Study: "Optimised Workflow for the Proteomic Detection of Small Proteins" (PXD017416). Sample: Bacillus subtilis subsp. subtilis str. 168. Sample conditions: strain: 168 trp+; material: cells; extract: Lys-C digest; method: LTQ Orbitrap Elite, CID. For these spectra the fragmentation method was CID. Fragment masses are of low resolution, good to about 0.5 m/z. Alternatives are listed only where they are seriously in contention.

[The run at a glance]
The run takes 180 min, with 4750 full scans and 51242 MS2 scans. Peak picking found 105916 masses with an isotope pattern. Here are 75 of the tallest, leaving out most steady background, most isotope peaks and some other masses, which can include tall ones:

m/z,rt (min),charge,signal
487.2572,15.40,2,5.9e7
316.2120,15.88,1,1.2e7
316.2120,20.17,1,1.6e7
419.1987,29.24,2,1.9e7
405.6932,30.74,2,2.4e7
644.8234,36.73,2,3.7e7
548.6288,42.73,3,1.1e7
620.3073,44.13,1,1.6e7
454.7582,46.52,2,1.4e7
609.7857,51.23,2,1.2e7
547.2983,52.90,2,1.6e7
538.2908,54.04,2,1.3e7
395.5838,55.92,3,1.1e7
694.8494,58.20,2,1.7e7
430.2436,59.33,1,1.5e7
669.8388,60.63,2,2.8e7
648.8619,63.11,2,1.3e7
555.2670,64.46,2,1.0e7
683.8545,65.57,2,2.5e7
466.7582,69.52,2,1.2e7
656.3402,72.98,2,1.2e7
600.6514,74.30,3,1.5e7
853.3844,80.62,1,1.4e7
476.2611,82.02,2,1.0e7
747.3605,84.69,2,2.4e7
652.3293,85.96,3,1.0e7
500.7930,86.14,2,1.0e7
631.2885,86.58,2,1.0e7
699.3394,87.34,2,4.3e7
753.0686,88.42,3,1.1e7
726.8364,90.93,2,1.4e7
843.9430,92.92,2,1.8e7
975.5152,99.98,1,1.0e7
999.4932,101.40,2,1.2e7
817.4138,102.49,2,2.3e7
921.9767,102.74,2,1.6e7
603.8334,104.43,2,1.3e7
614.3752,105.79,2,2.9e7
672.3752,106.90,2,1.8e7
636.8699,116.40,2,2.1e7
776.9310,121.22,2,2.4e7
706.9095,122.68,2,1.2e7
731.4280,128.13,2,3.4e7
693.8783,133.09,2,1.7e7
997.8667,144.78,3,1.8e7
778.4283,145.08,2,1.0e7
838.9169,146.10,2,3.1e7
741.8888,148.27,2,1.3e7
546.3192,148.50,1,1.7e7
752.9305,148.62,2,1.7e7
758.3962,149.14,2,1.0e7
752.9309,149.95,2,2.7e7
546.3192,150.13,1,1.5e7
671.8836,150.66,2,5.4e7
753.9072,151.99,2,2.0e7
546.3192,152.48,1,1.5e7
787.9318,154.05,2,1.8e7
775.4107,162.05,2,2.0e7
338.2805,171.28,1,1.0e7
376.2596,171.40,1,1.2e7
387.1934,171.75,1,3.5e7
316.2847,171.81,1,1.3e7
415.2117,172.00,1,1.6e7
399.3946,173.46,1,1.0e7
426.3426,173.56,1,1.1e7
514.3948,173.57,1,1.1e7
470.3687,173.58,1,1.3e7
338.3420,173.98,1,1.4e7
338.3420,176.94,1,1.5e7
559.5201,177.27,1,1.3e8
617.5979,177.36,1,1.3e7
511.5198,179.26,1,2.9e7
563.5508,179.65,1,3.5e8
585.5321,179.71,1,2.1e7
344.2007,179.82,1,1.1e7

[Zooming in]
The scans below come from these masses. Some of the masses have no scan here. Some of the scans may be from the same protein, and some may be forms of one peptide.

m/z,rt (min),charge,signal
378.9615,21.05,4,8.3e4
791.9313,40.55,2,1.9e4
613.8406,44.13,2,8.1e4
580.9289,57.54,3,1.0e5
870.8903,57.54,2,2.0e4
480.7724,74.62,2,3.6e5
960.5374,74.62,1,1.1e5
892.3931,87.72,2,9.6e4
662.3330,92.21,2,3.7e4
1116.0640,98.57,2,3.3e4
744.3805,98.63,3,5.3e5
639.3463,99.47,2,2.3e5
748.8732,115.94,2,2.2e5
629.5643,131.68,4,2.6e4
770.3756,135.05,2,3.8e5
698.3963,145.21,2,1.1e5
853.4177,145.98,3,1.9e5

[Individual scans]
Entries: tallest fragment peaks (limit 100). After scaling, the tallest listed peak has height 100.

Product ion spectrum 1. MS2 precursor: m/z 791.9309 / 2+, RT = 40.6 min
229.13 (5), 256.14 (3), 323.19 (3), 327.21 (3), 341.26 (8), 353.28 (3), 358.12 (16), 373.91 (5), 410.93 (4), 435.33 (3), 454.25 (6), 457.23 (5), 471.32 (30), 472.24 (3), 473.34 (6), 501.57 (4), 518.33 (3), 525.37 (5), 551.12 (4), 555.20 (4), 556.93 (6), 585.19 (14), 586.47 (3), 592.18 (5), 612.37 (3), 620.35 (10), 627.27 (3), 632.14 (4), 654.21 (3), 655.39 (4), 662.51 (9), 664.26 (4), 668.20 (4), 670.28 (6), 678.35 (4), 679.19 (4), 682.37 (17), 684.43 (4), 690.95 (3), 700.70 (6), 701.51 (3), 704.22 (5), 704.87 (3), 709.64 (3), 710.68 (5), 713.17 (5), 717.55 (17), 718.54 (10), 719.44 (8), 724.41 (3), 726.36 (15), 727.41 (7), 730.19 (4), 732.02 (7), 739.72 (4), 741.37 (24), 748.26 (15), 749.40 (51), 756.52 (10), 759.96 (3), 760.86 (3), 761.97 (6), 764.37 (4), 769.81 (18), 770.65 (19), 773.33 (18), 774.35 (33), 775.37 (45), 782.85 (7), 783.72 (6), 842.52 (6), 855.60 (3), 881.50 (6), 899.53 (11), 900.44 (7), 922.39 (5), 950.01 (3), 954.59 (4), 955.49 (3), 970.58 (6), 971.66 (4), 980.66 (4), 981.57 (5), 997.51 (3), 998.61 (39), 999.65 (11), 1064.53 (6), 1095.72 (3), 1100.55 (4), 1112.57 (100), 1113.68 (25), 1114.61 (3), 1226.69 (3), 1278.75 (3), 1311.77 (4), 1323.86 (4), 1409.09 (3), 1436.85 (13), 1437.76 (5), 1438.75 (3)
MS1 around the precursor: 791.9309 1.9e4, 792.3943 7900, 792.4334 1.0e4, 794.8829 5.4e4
Top candidate: [+57.0215]-VVAREEGTVNPNLK
Reliability: 70%
Close rivals: none close
Source protein: Aspartate--tRNA(Asp/Asn) ligase (aspS, O32038), if the peptide is right
Marked peaks: 471.32 -> y4; 585.19 -> y5 +N; 684.43 -> y6 +V; 842.52 -> y8 +GT; 1100.55 -> y10 +EE; 256.14 -> b2 +[+57.0215]-VV; 327.21 -> b3 +A; 612.37 -> b5 +RE; 741.37 -> b6 +E; 899.53 -> b8 +GT; 998.61 -> b9 +V; 1112.57 -> b10 +N; 662.51 -> b12^2 +PN; 1436.85 -> b13 +L; 454.25 -> y4-NH3; 954.59 -> y9-NH3; 724.41 -> b6-NH3; 881.50 -> b8-H2O; 981.57 -> b9-NH3; 970.58 -> a9; 472.24 -> y4 M+1; 900.44 -> b8 M+1; 999.65 -> b9 M+1; 1113.68 -> b10 M+1; 1437.76 -> b13 M+1

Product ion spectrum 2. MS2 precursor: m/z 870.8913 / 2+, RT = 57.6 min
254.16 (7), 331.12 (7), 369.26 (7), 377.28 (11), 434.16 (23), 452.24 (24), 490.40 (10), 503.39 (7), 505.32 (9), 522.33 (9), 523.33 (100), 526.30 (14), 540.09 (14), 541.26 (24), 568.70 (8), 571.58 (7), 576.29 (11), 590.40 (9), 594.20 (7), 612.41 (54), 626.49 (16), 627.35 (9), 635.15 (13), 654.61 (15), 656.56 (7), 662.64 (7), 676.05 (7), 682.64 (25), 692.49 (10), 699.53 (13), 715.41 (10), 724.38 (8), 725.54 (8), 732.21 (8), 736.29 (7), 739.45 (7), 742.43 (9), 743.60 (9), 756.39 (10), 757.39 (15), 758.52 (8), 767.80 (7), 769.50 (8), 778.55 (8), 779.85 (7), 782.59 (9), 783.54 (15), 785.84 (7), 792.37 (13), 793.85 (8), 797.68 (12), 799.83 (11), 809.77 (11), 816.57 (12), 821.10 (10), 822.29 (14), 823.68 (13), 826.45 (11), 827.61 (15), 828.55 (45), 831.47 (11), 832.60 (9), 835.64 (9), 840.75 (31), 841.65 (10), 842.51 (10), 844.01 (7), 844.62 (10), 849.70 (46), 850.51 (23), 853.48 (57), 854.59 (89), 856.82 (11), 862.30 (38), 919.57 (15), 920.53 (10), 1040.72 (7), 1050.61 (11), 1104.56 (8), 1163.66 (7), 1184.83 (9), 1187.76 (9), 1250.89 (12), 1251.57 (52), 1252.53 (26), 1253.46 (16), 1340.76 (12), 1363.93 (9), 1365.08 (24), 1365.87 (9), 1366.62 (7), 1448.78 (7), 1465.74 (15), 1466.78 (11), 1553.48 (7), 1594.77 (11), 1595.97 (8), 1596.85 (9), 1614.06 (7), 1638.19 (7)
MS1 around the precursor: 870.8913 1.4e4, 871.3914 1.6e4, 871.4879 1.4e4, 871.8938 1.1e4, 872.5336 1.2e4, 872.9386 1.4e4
Top candidate: MFGRTYYC[+57.0215]GDITEK
Reliability: 90%
Close rivals: none close
Source protein: Aspartate--tRNA(Asp/Asn) ligase (aspS, O32038)
Marked peaks: 377.28 -> y3 +TEK; 490.40 -> y4 +I; 662.64 -> y6 +GD; 822.29 -> y7 +C[+57.0215]; 732.21 -> y12^2; 756.39 -> b6; 919.57 -> b7 +Y; 1251.57 -> b10 +C[+57.0215]GD; 626.49 -> b10^2; 1465.74 -> b12 +IT; 1594.77 -> b13 +E; 576.29 -> b5-NH3; 739.45 -> b6-NH3; 1448.78 -> b12-NH3; 862.30 -> p-H2O^2; 920.53 -> b7 M+1; 1252.53 -> b10 M+1; 1466.78 -> b12 M+1

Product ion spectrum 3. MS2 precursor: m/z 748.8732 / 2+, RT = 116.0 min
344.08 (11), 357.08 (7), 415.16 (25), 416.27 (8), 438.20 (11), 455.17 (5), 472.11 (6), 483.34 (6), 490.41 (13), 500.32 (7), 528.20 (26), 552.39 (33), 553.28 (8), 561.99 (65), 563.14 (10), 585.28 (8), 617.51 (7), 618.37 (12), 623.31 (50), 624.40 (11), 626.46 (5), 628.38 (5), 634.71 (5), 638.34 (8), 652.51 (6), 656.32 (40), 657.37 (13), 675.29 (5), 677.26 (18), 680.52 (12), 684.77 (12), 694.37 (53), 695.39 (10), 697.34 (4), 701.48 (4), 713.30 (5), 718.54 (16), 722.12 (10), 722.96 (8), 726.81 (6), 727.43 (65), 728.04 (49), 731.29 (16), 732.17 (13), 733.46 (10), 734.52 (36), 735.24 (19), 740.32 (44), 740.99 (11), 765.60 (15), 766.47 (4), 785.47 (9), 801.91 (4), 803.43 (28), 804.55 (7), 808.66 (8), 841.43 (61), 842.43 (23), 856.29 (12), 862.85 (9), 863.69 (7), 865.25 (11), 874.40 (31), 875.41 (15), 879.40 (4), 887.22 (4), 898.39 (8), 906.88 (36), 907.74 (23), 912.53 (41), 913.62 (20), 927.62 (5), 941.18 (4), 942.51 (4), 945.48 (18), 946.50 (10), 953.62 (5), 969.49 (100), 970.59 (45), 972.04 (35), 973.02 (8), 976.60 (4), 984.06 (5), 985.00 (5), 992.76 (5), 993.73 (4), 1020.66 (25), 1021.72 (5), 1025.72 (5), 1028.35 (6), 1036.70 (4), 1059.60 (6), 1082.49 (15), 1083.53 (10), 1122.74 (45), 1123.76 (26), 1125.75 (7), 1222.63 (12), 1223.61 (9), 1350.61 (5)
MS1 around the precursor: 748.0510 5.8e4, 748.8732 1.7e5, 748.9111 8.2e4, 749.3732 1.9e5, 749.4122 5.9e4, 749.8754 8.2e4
Top candidate: DIDALGAFAANYGAK
Reliability: 99%
Close rivals: none close
Source protein: Aspartate--tRNA(Asp/Asn) ligase (aspS, O32038)
Marked peaks: 438.20 -> y4; 552.39 -> y5 +N; 623.31 -> y6 +A; 694.37 -> y7 +A; 841.43 -> y8 +F; 912.53 -> y9 +A; 969.49 -> y10 +G; 1082.49 -> y11 +L; 344.08 -> b3 +DID; 415.16 -> b4 +A; 528.20 -> b5 +L; 585.28 -> b6 +G; 656.32 -> b7 +A; 803.43 -> b8 +F; 874.40 -> b9 +A; 945.48 -> b10 +A; 1059.60 -> b11 +N; 1222.63 -> b12 +Y; 1350.61 -> b14 +GA; 638.34 -> b7-H2O; 785.47 -> b8-H2O; 500.32 -> a5; 628.38 -> a7; 416.27 -> b4 M+1; 553.28 -> y5 M+1; 624.40 -> y6 M+1; 657.37 -> b7 M+1; 695.39 -> y7 M+1; 804.55 -> b8 M+1; 842.43 -> y8 M+1; 875.41 -> b9 M+1; 913.62 -> y9 M+1; 946.50 -> b10 M+1; 970.59 -> y10 M+1; 1083.53 -> y11 M+1; 1223.61 -> b12 M+1

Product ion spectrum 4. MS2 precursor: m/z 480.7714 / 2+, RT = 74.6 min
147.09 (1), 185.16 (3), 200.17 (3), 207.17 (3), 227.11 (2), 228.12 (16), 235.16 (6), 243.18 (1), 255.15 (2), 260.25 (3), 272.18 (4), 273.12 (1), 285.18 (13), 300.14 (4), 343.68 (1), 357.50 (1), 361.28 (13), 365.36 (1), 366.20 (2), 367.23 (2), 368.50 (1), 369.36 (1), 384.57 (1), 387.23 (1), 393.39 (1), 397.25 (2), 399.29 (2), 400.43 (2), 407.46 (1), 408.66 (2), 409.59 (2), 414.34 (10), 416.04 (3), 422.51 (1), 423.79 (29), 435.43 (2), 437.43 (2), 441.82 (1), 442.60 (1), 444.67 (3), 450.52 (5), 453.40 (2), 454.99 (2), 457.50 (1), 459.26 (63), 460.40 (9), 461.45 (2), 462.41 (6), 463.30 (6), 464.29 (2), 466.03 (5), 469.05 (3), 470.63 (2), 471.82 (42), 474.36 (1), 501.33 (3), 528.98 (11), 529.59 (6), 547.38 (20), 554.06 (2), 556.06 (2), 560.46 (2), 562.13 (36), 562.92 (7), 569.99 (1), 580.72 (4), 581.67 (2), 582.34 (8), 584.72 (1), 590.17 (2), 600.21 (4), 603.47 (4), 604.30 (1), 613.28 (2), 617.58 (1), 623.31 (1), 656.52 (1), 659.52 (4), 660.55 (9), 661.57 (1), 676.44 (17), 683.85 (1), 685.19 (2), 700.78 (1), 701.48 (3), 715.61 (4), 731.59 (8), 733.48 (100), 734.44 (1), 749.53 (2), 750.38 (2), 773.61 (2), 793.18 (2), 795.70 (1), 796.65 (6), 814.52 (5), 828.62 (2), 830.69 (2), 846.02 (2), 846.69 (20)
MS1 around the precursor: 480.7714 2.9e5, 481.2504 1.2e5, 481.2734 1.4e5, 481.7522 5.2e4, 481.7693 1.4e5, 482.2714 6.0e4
Top candidate: [+43.0058]-AIGESVTLK
Reliability: 85%
Close rivals: none close
Source protein: Aspartate--tRNA(Asp/Asn) ligase (aspS, O32038)
Marked peaks: 260.25 -> y2 +LK; 361.28 -> y3 +T; 460.40 -> y4 +V; 547.38 -> y5 +S; 676.44 -> y6 +E; 733.48 -> y7 +G; 367.23 -> y7^2; 846.69 -> y8 +I; 423.79 -> y8^2; 228.12 -> b2 +[+43.0058]-AI; 285.18 -> b3 +G; 414.34 -> b4 +E; 501.33 -> b5 +S; 701.48 -> b7 +VT; 814.52 -> b8 +L; 582.34 -> b6-H2O; 200.17 -> a2; 471.82 -> p-H2O^2; 461.45 -> y4 M+1; 734.44 -> y7 M+1

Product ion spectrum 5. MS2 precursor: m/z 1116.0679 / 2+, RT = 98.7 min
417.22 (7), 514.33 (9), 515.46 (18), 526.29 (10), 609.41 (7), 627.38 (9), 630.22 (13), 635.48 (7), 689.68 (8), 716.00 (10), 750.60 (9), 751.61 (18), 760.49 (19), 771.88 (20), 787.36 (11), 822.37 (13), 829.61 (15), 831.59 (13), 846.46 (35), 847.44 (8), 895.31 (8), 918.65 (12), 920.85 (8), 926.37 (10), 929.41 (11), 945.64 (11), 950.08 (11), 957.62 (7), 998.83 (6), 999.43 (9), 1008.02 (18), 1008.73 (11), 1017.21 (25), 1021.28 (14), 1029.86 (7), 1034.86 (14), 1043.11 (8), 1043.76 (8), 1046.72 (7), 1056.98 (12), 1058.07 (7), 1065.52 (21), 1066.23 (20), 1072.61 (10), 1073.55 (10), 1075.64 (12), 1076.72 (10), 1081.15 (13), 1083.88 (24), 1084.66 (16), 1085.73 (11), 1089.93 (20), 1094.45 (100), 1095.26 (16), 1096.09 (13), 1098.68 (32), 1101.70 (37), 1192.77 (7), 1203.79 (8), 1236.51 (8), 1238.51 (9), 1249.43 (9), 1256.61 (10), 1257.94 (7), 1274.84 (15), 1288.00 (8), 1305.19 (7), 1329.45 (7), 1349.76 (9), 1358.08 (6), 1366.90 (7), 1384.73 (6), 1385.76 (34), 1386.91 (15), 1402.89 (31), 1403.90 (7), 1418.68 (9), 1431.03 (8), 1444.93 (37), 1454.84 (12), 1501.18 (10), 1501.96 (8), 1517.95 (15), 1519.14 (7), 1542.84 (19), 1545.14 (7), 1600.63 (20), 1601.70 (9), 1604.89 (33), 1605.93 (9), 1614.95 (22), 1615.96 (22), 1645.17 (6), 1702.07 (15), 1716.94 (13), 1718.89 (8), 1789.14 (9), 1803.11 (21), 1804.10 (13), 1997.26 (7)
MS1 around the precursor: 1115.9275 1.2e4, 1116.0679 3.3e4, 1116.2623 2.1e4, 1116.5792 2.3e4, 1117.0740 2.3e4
Top candidate: TPPFAISDQAEEVSEDVRLK
Reliability: 99%
Close rivals: none close
Source protein: Aspartate--tRNA(Asp/Asn) ligase (aspS, O32038)
Marked peaks: 515.46 -> y4; 846.46 -> y7 +SED; 945.64 -> y8 +V; 1203.79 -> y10 +EE; 1274.84 -> y11 +A; 1402.89 -> y12 +Q; 1517.95 -> y13 +D; 1604.89 -> y14 +S; 895.31 -> y16^2 +AI; 1017.21 -> y18^2 +PF; 1065.52 -> y19^2 +P; 514.33 -> b5; 627.38 -> b6 +I; 957.62 -> b9 +SDQ; 1385.76 -> b13; 1716.94 -> b16 +SED; 1043.11 -> b19^2 +VRL; 1384.73 -> y12-H2O; 609.41 -> b6-H2O; 1454.84 -> b14-H2O; 829.61 -> b8 or y7-NH3; 847.44 -> y7 M+1; 1386.91 -> b13 M+1; 1403.90 -> y12 M+1; 1519.14 -> y13 M+1; 1605.93 -> y14 M+1

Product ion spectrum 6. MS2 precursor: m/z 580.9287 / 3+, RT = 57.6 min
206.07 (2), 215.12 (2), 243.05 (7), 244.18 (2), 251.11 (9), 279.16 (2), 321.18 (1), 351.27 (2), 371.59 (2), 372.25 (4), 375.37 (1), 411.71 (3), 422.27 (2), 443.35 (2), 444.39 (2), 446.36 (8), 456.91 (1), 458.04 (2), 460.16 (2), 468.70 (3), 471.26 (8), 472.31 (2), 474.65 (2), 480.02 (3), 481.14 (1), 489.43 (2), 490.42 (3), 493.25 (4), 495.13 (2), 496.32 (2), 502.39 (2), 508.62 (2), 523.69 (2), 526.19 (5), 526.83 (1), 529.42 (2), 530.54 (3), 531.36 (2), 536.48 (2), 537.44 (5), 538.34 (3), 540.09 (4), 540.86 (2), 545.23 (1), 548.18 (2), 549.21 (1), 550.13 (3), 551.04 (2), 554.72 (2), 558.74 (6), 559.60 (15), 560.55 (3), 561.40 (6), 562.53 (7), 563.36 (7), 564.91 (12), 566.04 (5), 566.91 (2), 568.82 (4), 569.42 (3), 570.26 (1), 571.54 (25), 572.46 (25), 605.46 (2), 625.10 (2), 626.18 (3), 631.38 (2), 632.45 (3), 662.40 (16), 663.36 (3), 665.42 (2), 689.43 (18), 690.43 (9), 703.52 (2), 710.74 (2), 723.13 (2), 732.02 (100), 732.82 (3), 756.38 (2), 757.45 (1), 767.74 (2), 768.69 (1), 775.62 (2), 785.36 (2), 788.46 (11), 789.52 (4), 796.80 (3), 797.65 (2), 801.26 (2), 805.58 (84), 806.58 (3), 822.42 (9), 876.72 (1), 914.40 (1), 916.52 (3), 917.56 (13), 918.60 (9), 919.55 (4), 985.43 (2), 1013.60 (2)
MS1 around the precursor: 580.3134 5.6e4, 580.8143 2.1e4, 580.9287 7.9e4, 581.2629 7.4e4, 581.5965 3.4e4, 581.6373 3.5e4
The same neutral mass as scan 2, in a different charge state and at about the same time. Shared peaks include that scan's b6, y4, y6, y7 and y12^2.
Top candidate: MFGRTYYC[+57.0215]GDITEK
Reliability: 99%
Close rivals: none close
Source protein: Aspartate--tRNA(Asp/Asn) ligase (aspS, O32038)
Marked peaks: 490.42 -> y4; 662.40 -> y6 +GD; 822.42 -> y7 +C[+57.0215]; 411.71 -> y7^2; 985.43 -> y8 +Y; 493.25 -> y8^2; 703.52 -> y11^2 +RTY; 732.02 -> y12^2 +G; 805.58 -> y13^2 +F; 279.16 -> b2 +MF; 756.38 -> b6; 568.82 -> b9^2 +YC[+57.0215]G; 559.60 -> b9-H2O^2; 251.11 -> a2; 663.36 -> y6 M+1; 757.45 -> b6 M+1

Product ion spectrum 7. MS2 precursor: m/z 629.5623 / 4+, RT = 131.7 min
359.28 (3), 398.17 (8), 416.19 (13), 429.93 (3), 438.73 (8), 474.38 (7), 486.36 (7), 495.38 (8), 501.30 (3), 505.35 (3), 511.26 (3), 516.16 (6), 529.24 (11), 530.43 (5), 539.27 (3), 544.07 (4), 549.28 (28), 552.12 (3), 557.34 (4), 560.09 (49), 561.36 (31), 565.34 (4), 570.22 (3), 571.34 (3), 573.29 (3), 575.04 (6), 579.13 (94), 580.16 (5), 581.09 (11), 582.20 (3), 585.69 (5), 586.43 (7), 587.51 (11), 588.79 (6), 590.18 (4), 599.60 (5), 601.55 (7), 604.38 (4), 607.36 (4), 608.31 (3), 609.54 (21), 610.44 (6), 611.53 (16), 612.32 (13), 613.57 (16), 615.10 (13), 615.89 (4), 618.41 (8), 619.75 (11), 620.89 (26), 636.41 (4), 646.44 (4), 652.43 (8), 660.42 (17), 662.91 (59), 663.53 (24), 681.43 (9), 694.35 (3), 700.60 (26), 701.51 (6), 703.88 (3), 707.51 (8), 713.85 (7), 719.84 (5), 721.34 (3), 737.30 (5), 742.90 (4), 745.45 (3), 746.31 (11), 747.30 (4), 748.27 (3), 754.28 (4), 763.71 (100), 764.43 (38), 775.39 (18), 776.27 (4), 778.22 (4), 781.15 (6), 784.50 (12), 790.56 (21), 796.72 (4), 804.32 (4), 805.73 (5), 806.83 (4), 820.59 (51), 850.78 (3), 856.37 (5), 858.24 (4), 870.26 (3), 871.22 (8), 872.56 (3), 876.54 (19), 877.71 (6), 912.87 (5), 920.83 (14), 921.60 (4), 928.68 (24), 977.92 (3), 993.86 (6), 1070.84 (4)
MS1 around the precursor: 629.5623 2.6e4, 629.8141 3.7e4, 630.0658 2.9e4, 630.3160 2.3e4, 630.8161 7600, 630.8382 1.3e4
Top candidate: YGSDKPDTRFDMLLTDVSDIVK
Reliability: 99%
Close rivals: none close
Source protein: Aspartate--tRNA(Asp/Asn) ligase (aspS, O32038)
Marked peaks: 359.28 -> y3 +IVK; 474.38 -> y4 +D; 561.36 -> y5 +S; 660.42 -> y6 +V; 775.39 -> y7 +D; 876.54 -> y8 +T; 763.71 -> b13^2; 820.59 -> b14^2 +L; 581.09 -> b15^3 +T; 928.68 -> b16^2 +D; 681.43 -> b18^3 +VS; 790.56 -> b21^3 +DIV; 746.31 -> b7-NH3; 747.30 -> b7-NH3 M+1; 776.27 -> y7 M+1; 877.71 -> y8 M+1

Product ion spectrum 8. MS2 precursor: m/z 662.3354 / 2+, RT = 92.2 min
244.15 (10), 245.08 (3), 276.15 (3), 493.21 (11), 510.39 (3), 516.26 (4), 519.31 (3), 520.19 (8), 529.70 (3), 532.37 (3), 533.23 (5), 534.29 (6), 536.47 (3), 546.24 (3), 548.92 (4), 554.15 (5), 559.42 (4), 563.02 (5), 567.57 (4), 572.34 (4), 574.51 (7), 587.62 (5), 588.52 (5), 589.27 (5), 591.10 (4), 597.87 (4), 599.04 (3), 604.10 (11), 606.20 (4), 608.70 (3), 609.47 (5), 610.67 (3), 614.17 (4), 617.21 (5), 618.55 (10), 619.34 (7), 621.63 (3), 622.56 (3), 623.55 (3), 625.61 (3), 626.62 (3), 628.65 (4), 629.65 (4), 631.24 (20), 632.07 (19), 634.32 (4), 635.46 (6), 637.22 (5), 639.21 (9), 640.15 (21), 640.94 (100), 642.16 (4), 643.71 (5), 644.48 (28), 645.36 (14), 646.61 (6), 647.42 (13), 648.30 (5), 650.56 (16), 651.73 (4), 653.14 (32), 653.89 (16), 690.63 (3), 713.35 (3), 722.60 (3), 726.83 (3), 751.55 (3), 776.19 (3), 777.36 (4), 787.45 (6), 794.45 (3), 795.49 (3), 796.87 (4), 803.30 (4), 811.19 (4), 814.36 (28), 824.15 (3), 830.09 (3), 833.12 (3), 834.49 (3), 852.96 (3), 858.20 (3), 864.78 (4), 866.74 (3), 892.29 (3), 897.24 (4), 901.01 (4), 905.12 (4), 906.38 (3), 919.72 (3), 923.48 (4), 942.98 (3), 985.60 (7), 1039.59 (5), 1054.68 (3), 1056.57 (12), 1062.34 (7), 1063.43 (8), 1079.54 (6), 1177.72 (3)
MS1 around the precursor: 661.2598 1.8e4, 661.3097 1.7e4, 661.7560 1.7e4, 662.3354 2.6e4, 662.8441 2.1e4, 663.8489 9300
Top candidate: GPIAK[+43.0058]FFDEEK
Reliability: 90%
Close rivals: none close
Source protein: Aspartate--tRNA(Asp/Asn) ligase (aspS, O32038)
Marked peaks: 276.15 -> y2 +EK; 520.19 -> y4 +DE; 814.36 -> y6 +FF; 1056.57 -> y8 +AK[+43.0058]; 510.39 -> b5; 1177.72 -> b10; 639.21 -> b6-H2O; 787.45 -> b7-NH3; 493.21 -> b5-NH3 or y7^2; 653.14 -> p-H2O^2

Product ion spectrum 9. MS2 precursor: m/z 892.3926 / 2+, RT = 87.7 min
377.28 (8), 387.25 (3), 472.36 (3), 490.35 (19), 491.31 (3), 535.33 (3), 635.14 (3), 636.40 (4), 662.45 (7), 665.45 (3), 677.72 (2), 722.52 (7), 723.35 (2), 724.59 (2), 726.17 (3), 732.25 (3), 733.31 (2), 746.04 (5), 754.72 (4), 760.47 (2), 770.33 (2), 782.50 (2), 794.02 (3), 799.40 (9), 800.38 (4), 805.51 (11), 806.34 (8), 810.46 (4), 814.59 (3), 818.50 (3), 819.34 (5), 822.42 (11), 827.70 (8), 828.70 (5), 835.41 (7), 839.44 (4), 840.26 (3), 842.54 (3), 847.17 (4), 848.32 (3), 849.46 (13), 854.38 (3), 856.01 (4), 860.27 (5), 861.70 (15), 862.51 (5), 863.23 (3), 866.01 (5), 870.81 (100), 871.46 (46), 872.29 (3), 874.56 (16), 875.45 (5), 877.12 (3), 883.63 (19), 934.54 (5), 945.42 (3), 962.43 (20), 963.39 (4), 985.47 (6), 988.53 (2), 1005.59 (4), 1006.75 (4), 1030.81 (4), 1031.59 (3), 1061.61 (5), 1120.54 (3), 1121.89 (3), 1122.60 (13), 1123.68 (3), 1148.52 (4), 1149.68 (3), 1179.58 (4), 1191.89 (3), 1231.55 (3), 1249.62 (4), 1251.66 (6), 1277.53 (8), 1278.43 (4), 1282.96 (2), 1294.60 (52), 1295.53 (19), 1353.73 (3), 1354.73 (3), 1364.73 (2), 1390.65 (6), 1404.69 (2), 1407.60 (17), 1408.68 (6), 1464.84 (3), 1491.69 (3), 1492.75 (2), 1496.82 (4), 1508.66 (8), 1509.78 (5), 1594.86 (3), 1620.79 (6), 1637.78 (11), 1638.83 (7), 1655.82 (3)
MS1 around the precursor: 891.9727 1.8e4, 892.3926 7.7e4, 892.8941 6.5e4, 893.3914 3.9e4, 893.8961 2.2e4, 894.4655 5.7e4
Compared with scan 2, the neutral mass is about 43.00 Da heavier. Shared peaks include scan 2's y3, y4, y6 and y7. Shifted by that mass: scan 2's b6 to 799.40, b7 to 962.43, b10 to 1294.60, b12 to 1508.66, b13 to 1637.78.
Top candidate: [+43.0058]-MFGRTYYC[+57.0215]GDITEK
Reliability: 90%
Close rivals: none close
Source protein: Aspartate--tRNA(Asp/Asn) ligase (aspS, O32038)
Marked peaks: 377.28 -> y3 +TEK; 490.35 -> y4 +I; 662.45 -> y6 +GD; 822.42 -> y7 +C[+57.0215]; 985.47 -> y8 +Y; 1148.52 -> y9 +Y; 1249.62 -> y10 +T; 805.51 -> y13^2 +FGR; 535.33 -> b4; 636.40 -> b5 +T; 799.40 -> b6 +Y; 962.43 -> b7 +Y; 1122.60 -> b8 +C[+57.0215]; 1179.58 -> b9 +G; 1294.60 -> b10 +D; 1407.60 -> b11 +I; 1508.66 -> b12 +T; 1637.78 -> b13 +E; 472.36 -> y4-H2O; 1231.55 -> y10-H2O; 945.42 -> b7-NH3; 1277.53 -> b10-NH3; 1390.65 -> b11-NH3; 1491.69 -> b12-NH3; 1620.79 -> b13-NH3; 883.63 -> p-H2O^2; 491.31 -> y4 M+1; 800.38 -> b6 M+1; 963.39 -> b7 M+1; 1123.68 -> b8 M+1; 1149.68 -> y9 M+1; 1278.43 -> b10-NH3 M+1; 1295.53 -> b10 M+1; 1408.68 -> b11 M+1; 1492.75 -> b12-NH3 M+1; 1509.78 -> b12 M+1; 1638.83 -> b13 M+1

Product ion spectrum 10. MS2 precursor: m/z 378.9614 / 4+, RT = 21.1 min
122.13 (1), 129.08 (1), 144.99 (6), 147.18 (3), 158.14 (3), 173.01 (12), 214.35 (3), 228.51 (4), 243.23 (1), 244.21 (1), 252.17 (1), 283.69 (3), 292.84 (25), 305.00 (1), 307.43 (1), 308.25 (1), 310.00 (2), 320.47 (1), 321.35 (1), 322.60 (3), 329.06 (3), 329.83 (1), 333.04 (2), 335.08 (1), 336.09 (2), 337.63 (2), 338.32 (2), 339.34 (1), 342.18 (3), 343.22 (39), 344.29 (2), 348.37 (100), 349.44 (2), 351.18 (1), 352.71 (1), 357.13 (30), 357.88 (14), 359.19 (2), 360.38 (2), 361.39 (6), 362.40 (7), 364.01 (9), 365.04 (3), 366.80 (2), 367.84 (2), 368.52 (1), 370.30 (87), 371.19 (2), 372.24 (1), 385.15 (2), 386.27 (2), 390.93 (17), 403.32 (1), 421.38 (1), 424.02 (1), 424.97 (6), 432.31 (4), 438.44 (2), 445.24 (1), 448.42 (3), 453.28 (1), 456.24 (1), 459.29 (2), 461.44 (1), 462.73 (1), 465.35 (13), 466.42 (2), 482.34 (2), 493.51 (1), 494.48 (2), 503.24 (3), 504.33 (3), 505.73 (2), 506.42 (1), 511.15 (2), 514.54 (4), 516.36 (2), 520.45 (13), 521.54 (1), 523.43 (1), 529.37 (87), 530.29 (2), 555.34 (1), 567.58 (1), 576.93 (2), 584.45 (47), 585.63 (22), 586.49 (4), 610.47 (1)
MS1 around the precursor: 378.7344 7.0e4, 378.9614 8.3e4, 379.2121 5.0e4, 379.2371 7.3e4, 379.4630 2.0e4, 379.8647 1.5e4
Top candidate: no confident match

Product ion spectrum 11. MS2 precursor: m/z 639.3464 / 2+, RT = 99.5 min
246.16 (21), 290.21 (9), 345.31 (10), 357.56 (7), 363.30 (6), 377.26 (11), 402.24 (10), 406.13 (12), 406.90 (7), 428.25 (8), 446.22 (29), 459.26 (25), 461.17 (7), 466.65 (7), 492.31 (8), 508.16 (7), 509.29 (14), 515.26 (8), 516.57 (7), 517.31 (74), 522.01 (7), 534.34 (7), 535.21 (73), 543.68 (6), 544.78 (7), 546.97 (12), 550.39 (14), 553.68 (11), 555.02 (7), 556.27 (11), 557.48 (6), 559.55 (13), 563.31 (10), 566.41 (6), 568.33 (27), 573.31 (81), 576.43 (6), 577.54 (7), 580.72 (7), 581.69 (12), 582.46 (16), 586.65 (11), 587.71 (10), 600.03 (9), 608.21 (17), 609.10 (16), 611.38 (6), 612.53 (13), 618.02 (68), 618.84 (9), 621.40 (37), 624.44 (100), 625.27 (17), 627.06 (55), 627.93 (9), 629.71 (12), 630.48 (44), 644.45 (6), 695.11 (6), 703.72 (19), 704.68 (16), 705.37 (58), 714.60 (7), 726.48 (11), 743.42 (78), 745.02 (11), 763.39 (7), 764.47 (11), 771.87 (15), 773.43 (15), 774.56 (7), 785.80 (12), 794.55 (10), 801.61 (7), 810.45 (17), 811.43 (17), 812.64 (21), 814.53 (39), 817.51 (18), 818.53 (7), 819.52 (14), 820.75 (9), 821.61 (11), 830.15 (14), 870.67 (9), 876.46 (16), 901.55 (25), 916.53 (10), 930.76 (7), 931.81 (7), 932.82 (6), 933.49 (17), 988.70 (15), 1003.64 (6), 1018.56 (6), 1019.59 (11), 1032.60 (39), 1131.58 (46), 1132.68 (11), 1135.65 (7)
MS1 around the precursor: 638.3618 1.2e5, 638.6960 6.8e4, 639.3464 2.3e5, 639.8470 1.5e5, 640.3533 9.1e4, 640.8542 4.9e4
Top candidate: [+43.0058]-VFSSAVANGGVVK
Reliability: 90%
Close rivals: none close
Source protein: Aspartate--tRNA(Asp/Asn) ligase (aspS, O32038)
Marked peaks: 246.16 -> y2 +VK; 345.31 -> y3 +V; 402.24 -> y4 +G; 459.26 -> y5 +G; 573.31 -> y6 +N; 644.45 -> y7 +A; 743.42 -> y8 +V; 814.53 -> y9 +A; 901.55 -> y10 +S; 1135.65 -> y12 +FS; 568.33 -> y12^2; 290.21 -> b2 +[+43.0058]-VF; 377.26 -> b3 +S; 535.21 -> b5 +SA; 705.37 -> b7 +VA; 819.52 -> b8 +N; 876.46 -> b9 +G; 933.49 -> b10 +G; 1032.60 -> b11 +V; 1131.58 -> b12 +V; 556.27 -> y6-NH3; 446.22 -> b4-H2O; 517.31 -> b5-H2O; 630.48 -> p-H2O^2; 1132.68 -> b12 M+1

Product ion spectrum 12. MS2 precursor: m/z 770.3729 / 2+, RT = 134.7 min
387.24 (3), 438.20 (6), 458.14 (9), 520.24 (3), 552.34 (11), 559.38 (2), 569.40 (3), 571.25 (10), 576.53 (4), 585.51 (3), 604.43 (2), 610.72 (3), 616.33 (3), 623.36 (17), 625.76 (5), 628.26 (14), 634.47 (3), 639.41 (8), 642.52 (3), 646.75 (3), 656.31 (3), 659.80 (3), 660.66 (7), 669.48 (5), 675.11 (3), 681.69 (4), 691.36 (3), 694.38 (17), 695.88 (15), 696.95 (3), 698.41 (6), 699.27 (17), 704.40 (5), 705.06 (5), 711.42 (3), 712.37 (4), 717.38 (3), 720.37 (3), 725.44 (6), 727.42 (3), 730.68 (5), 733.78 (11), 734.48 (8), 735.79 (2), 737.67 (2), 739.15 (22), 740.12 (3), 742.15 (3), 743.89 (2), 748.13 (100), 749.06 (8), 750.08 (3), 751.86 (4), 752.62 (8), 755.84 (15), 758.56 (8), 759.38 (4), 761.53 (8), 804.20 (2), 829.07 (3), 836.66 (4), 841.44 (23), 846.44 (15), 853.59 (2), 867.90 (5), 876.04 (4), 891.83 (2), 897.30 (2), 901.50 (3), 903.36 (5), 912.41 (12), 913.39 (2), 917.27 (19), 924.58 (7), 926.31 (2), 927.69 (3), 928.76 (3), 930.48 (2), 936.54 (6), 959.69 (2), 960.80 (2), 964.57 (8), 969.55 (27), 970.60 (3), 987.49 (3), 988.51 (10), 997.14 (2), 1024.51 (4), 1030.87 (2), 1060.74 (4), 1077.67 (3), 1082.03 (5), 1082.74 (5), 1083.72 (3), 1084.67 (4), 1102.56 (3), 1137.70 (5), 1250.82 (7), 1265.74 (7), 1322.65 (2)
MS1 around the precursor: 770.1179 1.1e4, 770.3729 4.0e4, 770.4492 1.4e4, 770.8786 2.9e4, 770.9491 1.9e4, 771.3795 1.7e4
Compared with scan 3, this peptide measures about 43.00 Da heavier. Recurring here: that scan's y4, y5, y6, y7, y8, y9 and y10. Shifted by that mass: that scan's b3 to 387.24, b4 to 458.14, b5 to 571.25, b6 to 628.26, b7 to 699.27.
Top candidate: [+43.0058]-DIDALGAFAANYGAK
Reliability: 90%
Close rivals: none close
Source protein: Aspartate--tRNA(Asp/Asn) ligase (aspS, O32038)
Marked peaks: 438.20 -> y4; 552.34 -> y5 +N; 623.36 -> y6 +A; 694.38 -> y7 +A; 841.44 -> y8 +F; 912.41 -> y9 +A; 969.55 -> y10 +G; 387.24 -> b3 +[+43.0058]-DID; 458.14 -> b4 +A; 571.25 -> b5 +L; 628.26 -> b6 +G; 699.27 -> b7 +A; 846.44 -> b8 +F; 988.51 -> b10 +AA; 1102.56 -> b11 +N; 1322.65 -> b13 +YG; 761.53 -> p-H2O^2; 913.39 -> y9 M+1

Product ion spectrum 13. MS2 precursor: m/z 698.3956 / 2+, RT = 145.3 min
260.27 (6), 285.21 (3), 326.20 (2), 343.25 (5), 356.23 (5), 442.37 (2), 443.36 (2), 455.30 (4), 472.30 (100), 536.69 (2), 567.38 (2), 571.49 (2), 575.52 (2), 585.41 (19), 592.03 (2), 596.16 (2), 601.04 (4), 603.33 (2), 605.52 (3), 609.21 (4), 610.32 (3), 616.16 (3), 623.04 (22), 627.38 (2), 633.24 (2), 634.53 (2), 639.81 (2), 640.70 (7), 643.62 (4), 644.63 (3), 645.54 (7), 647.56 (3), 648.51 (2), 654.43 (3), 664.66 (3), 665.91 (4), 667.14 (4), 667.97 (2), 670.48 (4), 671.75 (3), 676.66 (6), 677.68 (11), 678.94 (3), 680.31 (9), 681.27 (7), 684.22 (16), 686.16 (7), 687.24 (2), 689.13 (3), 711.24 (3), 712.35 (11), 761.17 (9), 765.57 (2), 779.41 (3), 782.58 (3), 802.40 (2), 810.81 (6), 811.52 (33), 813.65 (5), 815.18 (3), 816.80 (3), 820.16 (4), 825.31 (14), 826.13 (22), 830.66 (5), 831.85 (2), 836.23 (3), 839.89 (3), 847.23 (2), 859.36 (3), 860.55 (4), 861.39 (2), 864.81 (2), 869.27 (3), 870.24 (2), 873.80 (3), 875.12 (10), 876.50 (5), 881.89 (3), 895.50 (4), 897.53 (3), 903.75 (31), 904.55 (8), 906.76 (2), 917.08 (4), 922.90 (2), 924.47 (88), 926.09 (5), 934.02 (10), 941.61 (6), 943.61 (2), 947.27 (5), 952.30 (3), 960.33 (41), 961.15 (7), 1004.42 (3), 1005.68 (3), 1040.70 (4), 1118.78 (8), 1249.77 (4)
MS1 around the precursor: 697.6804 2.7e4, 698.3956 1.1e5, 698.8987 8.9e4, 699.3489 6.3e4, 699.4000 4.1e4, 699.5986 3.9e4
Top candidate: [+43.0058]-VAAAVQEVLPDIK
Reliability: 90%
Close rivals: none close
Source protein: N-acetylmuramic acid 6-phosphate etherase (murQ, Q45582)
Marked peaks: 260.27 -> y2 +IK; 472.30 -> y4 +PD; 585.41 -> y5 +L; 941.61 -> y8 +QEV; 1040.70 -> y9 +V; 285.21 -> b3 +[+43.0058]-VAA; 356.23 -> b4 +A; 712.35 -> b7 +VQE; 811.52 -> b8 +V; 924.47 -> b9 +L; 1249.77 -> b12 +PDI; 567.38 -> y5-H2O

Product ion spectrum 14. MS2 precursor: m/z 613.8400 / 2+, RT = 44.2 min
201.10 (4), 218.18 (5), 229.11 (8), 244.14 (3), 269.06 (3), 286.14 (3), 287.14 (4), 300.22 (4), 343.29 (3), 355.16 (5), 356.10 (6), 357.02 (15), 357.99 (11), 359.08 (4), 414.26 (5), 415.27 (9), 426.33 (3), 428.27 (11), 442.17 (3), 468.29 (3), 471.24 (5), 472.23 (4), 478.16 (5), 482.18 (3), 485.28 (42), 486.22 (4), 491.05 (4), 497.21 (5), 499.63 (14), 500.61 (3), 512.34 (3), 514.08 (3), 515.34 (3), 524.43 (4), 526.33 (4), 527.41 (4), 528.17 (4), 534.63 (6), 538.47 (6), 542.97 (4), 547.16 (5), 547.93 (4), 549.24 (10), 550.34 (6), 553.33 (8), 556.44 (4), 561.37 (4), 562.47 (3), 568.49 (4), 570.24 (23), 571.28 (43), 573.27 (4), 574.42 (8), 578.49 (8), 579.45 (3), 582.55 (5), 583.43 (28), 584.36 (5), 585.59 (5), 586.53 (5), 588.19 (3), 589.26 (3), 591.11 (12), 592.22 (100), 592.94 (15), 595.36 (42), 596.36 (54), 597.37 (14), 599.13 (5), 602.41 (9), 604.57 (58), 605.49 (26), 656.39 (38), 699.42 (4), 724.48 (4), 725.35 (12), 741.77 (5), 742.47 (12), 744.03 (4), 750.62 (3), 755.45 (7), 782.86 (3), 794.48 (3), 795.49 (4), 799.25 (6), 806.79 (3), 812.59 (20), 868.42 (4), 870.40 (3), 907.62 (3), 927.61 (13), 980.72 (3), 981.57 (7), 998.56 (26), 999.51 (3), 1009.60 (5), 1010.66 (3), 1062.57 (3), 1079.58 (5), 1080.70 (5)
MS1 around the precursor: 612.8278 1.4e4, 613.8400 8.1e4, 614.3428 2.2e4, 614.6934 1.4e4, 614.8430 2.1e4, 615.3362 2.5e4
Top candidate: VEADGVK[+43.0058]GPIAK
Reliability: 90%
Close rivals: none close
Source protein: Aspartate--tRNA(Asp/Asn) ligase (aspS, O32038)
Marked peaks: 218.18 -> y2 +AK; 428.27 -> y4 +PI; 485.28 -> y5 +G; 656.39 -> y6 +K[+43.0058]; 755.45 -> y7 +V; 812.59 -> y8 +G; 927.61 -> y9 +D; 998.56 -> y10 +A; 229.11 -> b2 +VE; 300.22 -> b3 +A; 415.27 -> b4 +D; 472.23 -> b5 +G; 571.28 -> b6 +V; 742.47 -> b7 +K[+43.0058]; 1009.60 -> b10 +GPI; 468.29 -> y5-NH3; 795.49 -> y8-NH3; 553.33 -> b6-H2O; 725.35 -> b7-NH3; 1062.57 -> b11-H2O; 604.57 -> p-H2O^2; 486.22 -> y5 M+1; 999.51 -> y10 M+1; 1010.66 -> b10 M+1

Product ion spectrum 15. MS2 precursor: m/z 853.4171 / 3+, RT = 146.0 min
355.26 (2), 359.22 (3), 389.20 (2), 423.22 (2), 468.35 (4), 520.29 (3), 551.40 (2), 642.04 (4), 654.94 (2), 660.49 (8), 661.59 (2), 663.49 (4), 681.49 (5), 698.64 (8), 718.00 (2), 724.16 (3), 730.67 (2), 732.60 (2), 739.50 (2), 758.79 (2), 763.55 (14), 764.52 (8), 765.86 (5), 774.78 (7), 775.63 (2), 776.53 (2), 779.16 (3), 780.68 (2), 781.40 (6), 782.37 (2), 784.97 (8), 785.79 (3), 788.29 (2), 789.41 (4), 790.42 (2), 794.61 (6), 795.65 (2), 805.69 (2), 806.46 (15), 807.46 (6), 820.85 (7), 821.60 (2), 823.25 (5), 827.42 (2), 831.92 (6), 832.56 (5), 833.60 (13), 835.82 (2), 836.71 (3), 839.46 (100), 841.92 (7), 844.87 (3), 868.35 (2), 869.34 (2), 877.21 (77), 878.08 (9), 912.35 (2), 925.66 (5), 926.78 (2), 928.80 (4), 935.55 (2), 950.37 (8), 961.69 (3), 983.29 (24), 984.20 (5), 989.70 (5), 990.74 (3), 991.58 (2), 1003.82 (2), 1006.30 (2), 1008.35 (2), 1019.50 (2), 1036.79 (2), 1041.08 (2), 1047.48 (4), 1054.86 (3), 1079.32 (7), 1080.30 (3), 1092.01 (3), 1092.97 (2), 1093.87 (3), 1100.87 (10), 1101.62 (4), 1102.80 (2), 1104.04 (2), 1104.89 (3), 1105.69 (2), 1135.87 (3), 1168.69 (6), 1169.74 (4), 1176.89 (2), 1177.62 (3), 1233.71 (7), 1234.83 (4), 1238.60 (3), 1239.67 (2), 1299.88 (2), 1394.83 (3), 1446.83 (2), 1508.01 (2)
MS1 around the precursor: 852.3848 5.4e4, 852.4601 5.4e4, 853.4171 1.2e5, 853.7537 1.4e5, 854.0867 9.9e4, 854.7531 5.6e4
Compared with scan 7, this peptide measures about 43.01 Da heavier. Shared peaks include that scan's y3 and y6. Moved by the same mass, divided by the ion's charge: that scan's b14^2 to 841.92.
Top candidate: [+43.0058]-YGSDKPDTRFDMLLTDVSDIVK
Reliability: 85%
Close rivals: none close
Source protein: Aspartate--tRNA(Asp/Asn) ligase (aspS, O32038)
Marked peaks: 359.22 -> y3 +IVK; 660.49 -> y6 +VSD; 989.70 -> y9 +LTD; 1233.71 -> y11 +ML; 877.21 -> y15^2; 983.29 -> y17^2 +PD; 698.64 -> y18^3 +K; 1104.89 -> y19^2 +D; 1176.89 -> y21^2 +GS; 784.97 -> y21^3; 806.46 -> b7; 841.92 -> b14^2; 1100.87 -> b19^2; 789.41 -> b7-NH3; 661.59 -> y6 M+1; 790.42 -> b7-NH3 M+1; 807.46 -> b7 M+1; 990.74 -> y9 M+1; 1234.83 -> y11 M+1

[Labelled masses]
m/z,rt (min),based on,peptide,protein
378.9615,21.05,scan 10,unassigned,-
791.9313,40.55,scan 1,[+57.0215]-VVAREEGTVNPNLK (uncertain),"aspS, if the peptide is right"
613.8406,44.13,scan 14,VEADGVK[+43.0058]GPIAK,aspS
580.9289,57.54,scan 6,MFGRTYYC[+57.0215]GDITEK,aspS
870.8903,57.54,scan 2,MFGRTYYC[+57.0215]GDITEK,aspS
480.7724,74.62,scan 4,[+43.0058]-AIGESVTLK,aspS
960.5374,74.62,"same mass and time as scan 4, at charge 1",[+43.0058]-AIGESVTLK,aspS
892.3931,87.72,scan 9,[+43.0058]-MFGRTYYC[+57.0215]GDITEK,aspS
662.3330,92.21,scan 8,GPIAK[+43.0058]FFDEEK,aspS
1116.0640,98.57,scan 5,TPPFAISDQAEEVSEDVRLK,aspS
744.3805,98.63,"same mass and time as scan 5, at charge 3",TPPFAISDQAEEVSEDVRLK,aspS
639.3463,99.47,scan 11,[+43.0058]-VFSSAVANGGVVK,aspS
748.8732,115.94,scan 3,DIDALGAFAANYGAK,aspS
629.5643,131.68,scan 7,YGSDKPDTRFDMLLTDVSDIVK,aspS
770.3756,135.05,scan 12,[+43.0058]-DIDALGAFAANYGAK,aspS
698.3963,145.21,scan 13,[+43.0058]-VAAAVQEVLPDIK,murQ
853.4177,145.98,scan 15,[+43.0058]-YGSDKPDTRFDMLLTDVSDIVK,aspS

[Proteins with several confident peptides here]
- Scans 2, 3, 4, 5, 6, 7, 8, 9, 11, 12, 14 and 15: 8 peptides of Aspartate--tRNA(Asp/Asn) ligase (aspS, O32038). These scans cover residues 1-23, 110-129, 286-307, 313-325, 340-354 and 361-378 of its 592 residues. Scan 1 may belong here too.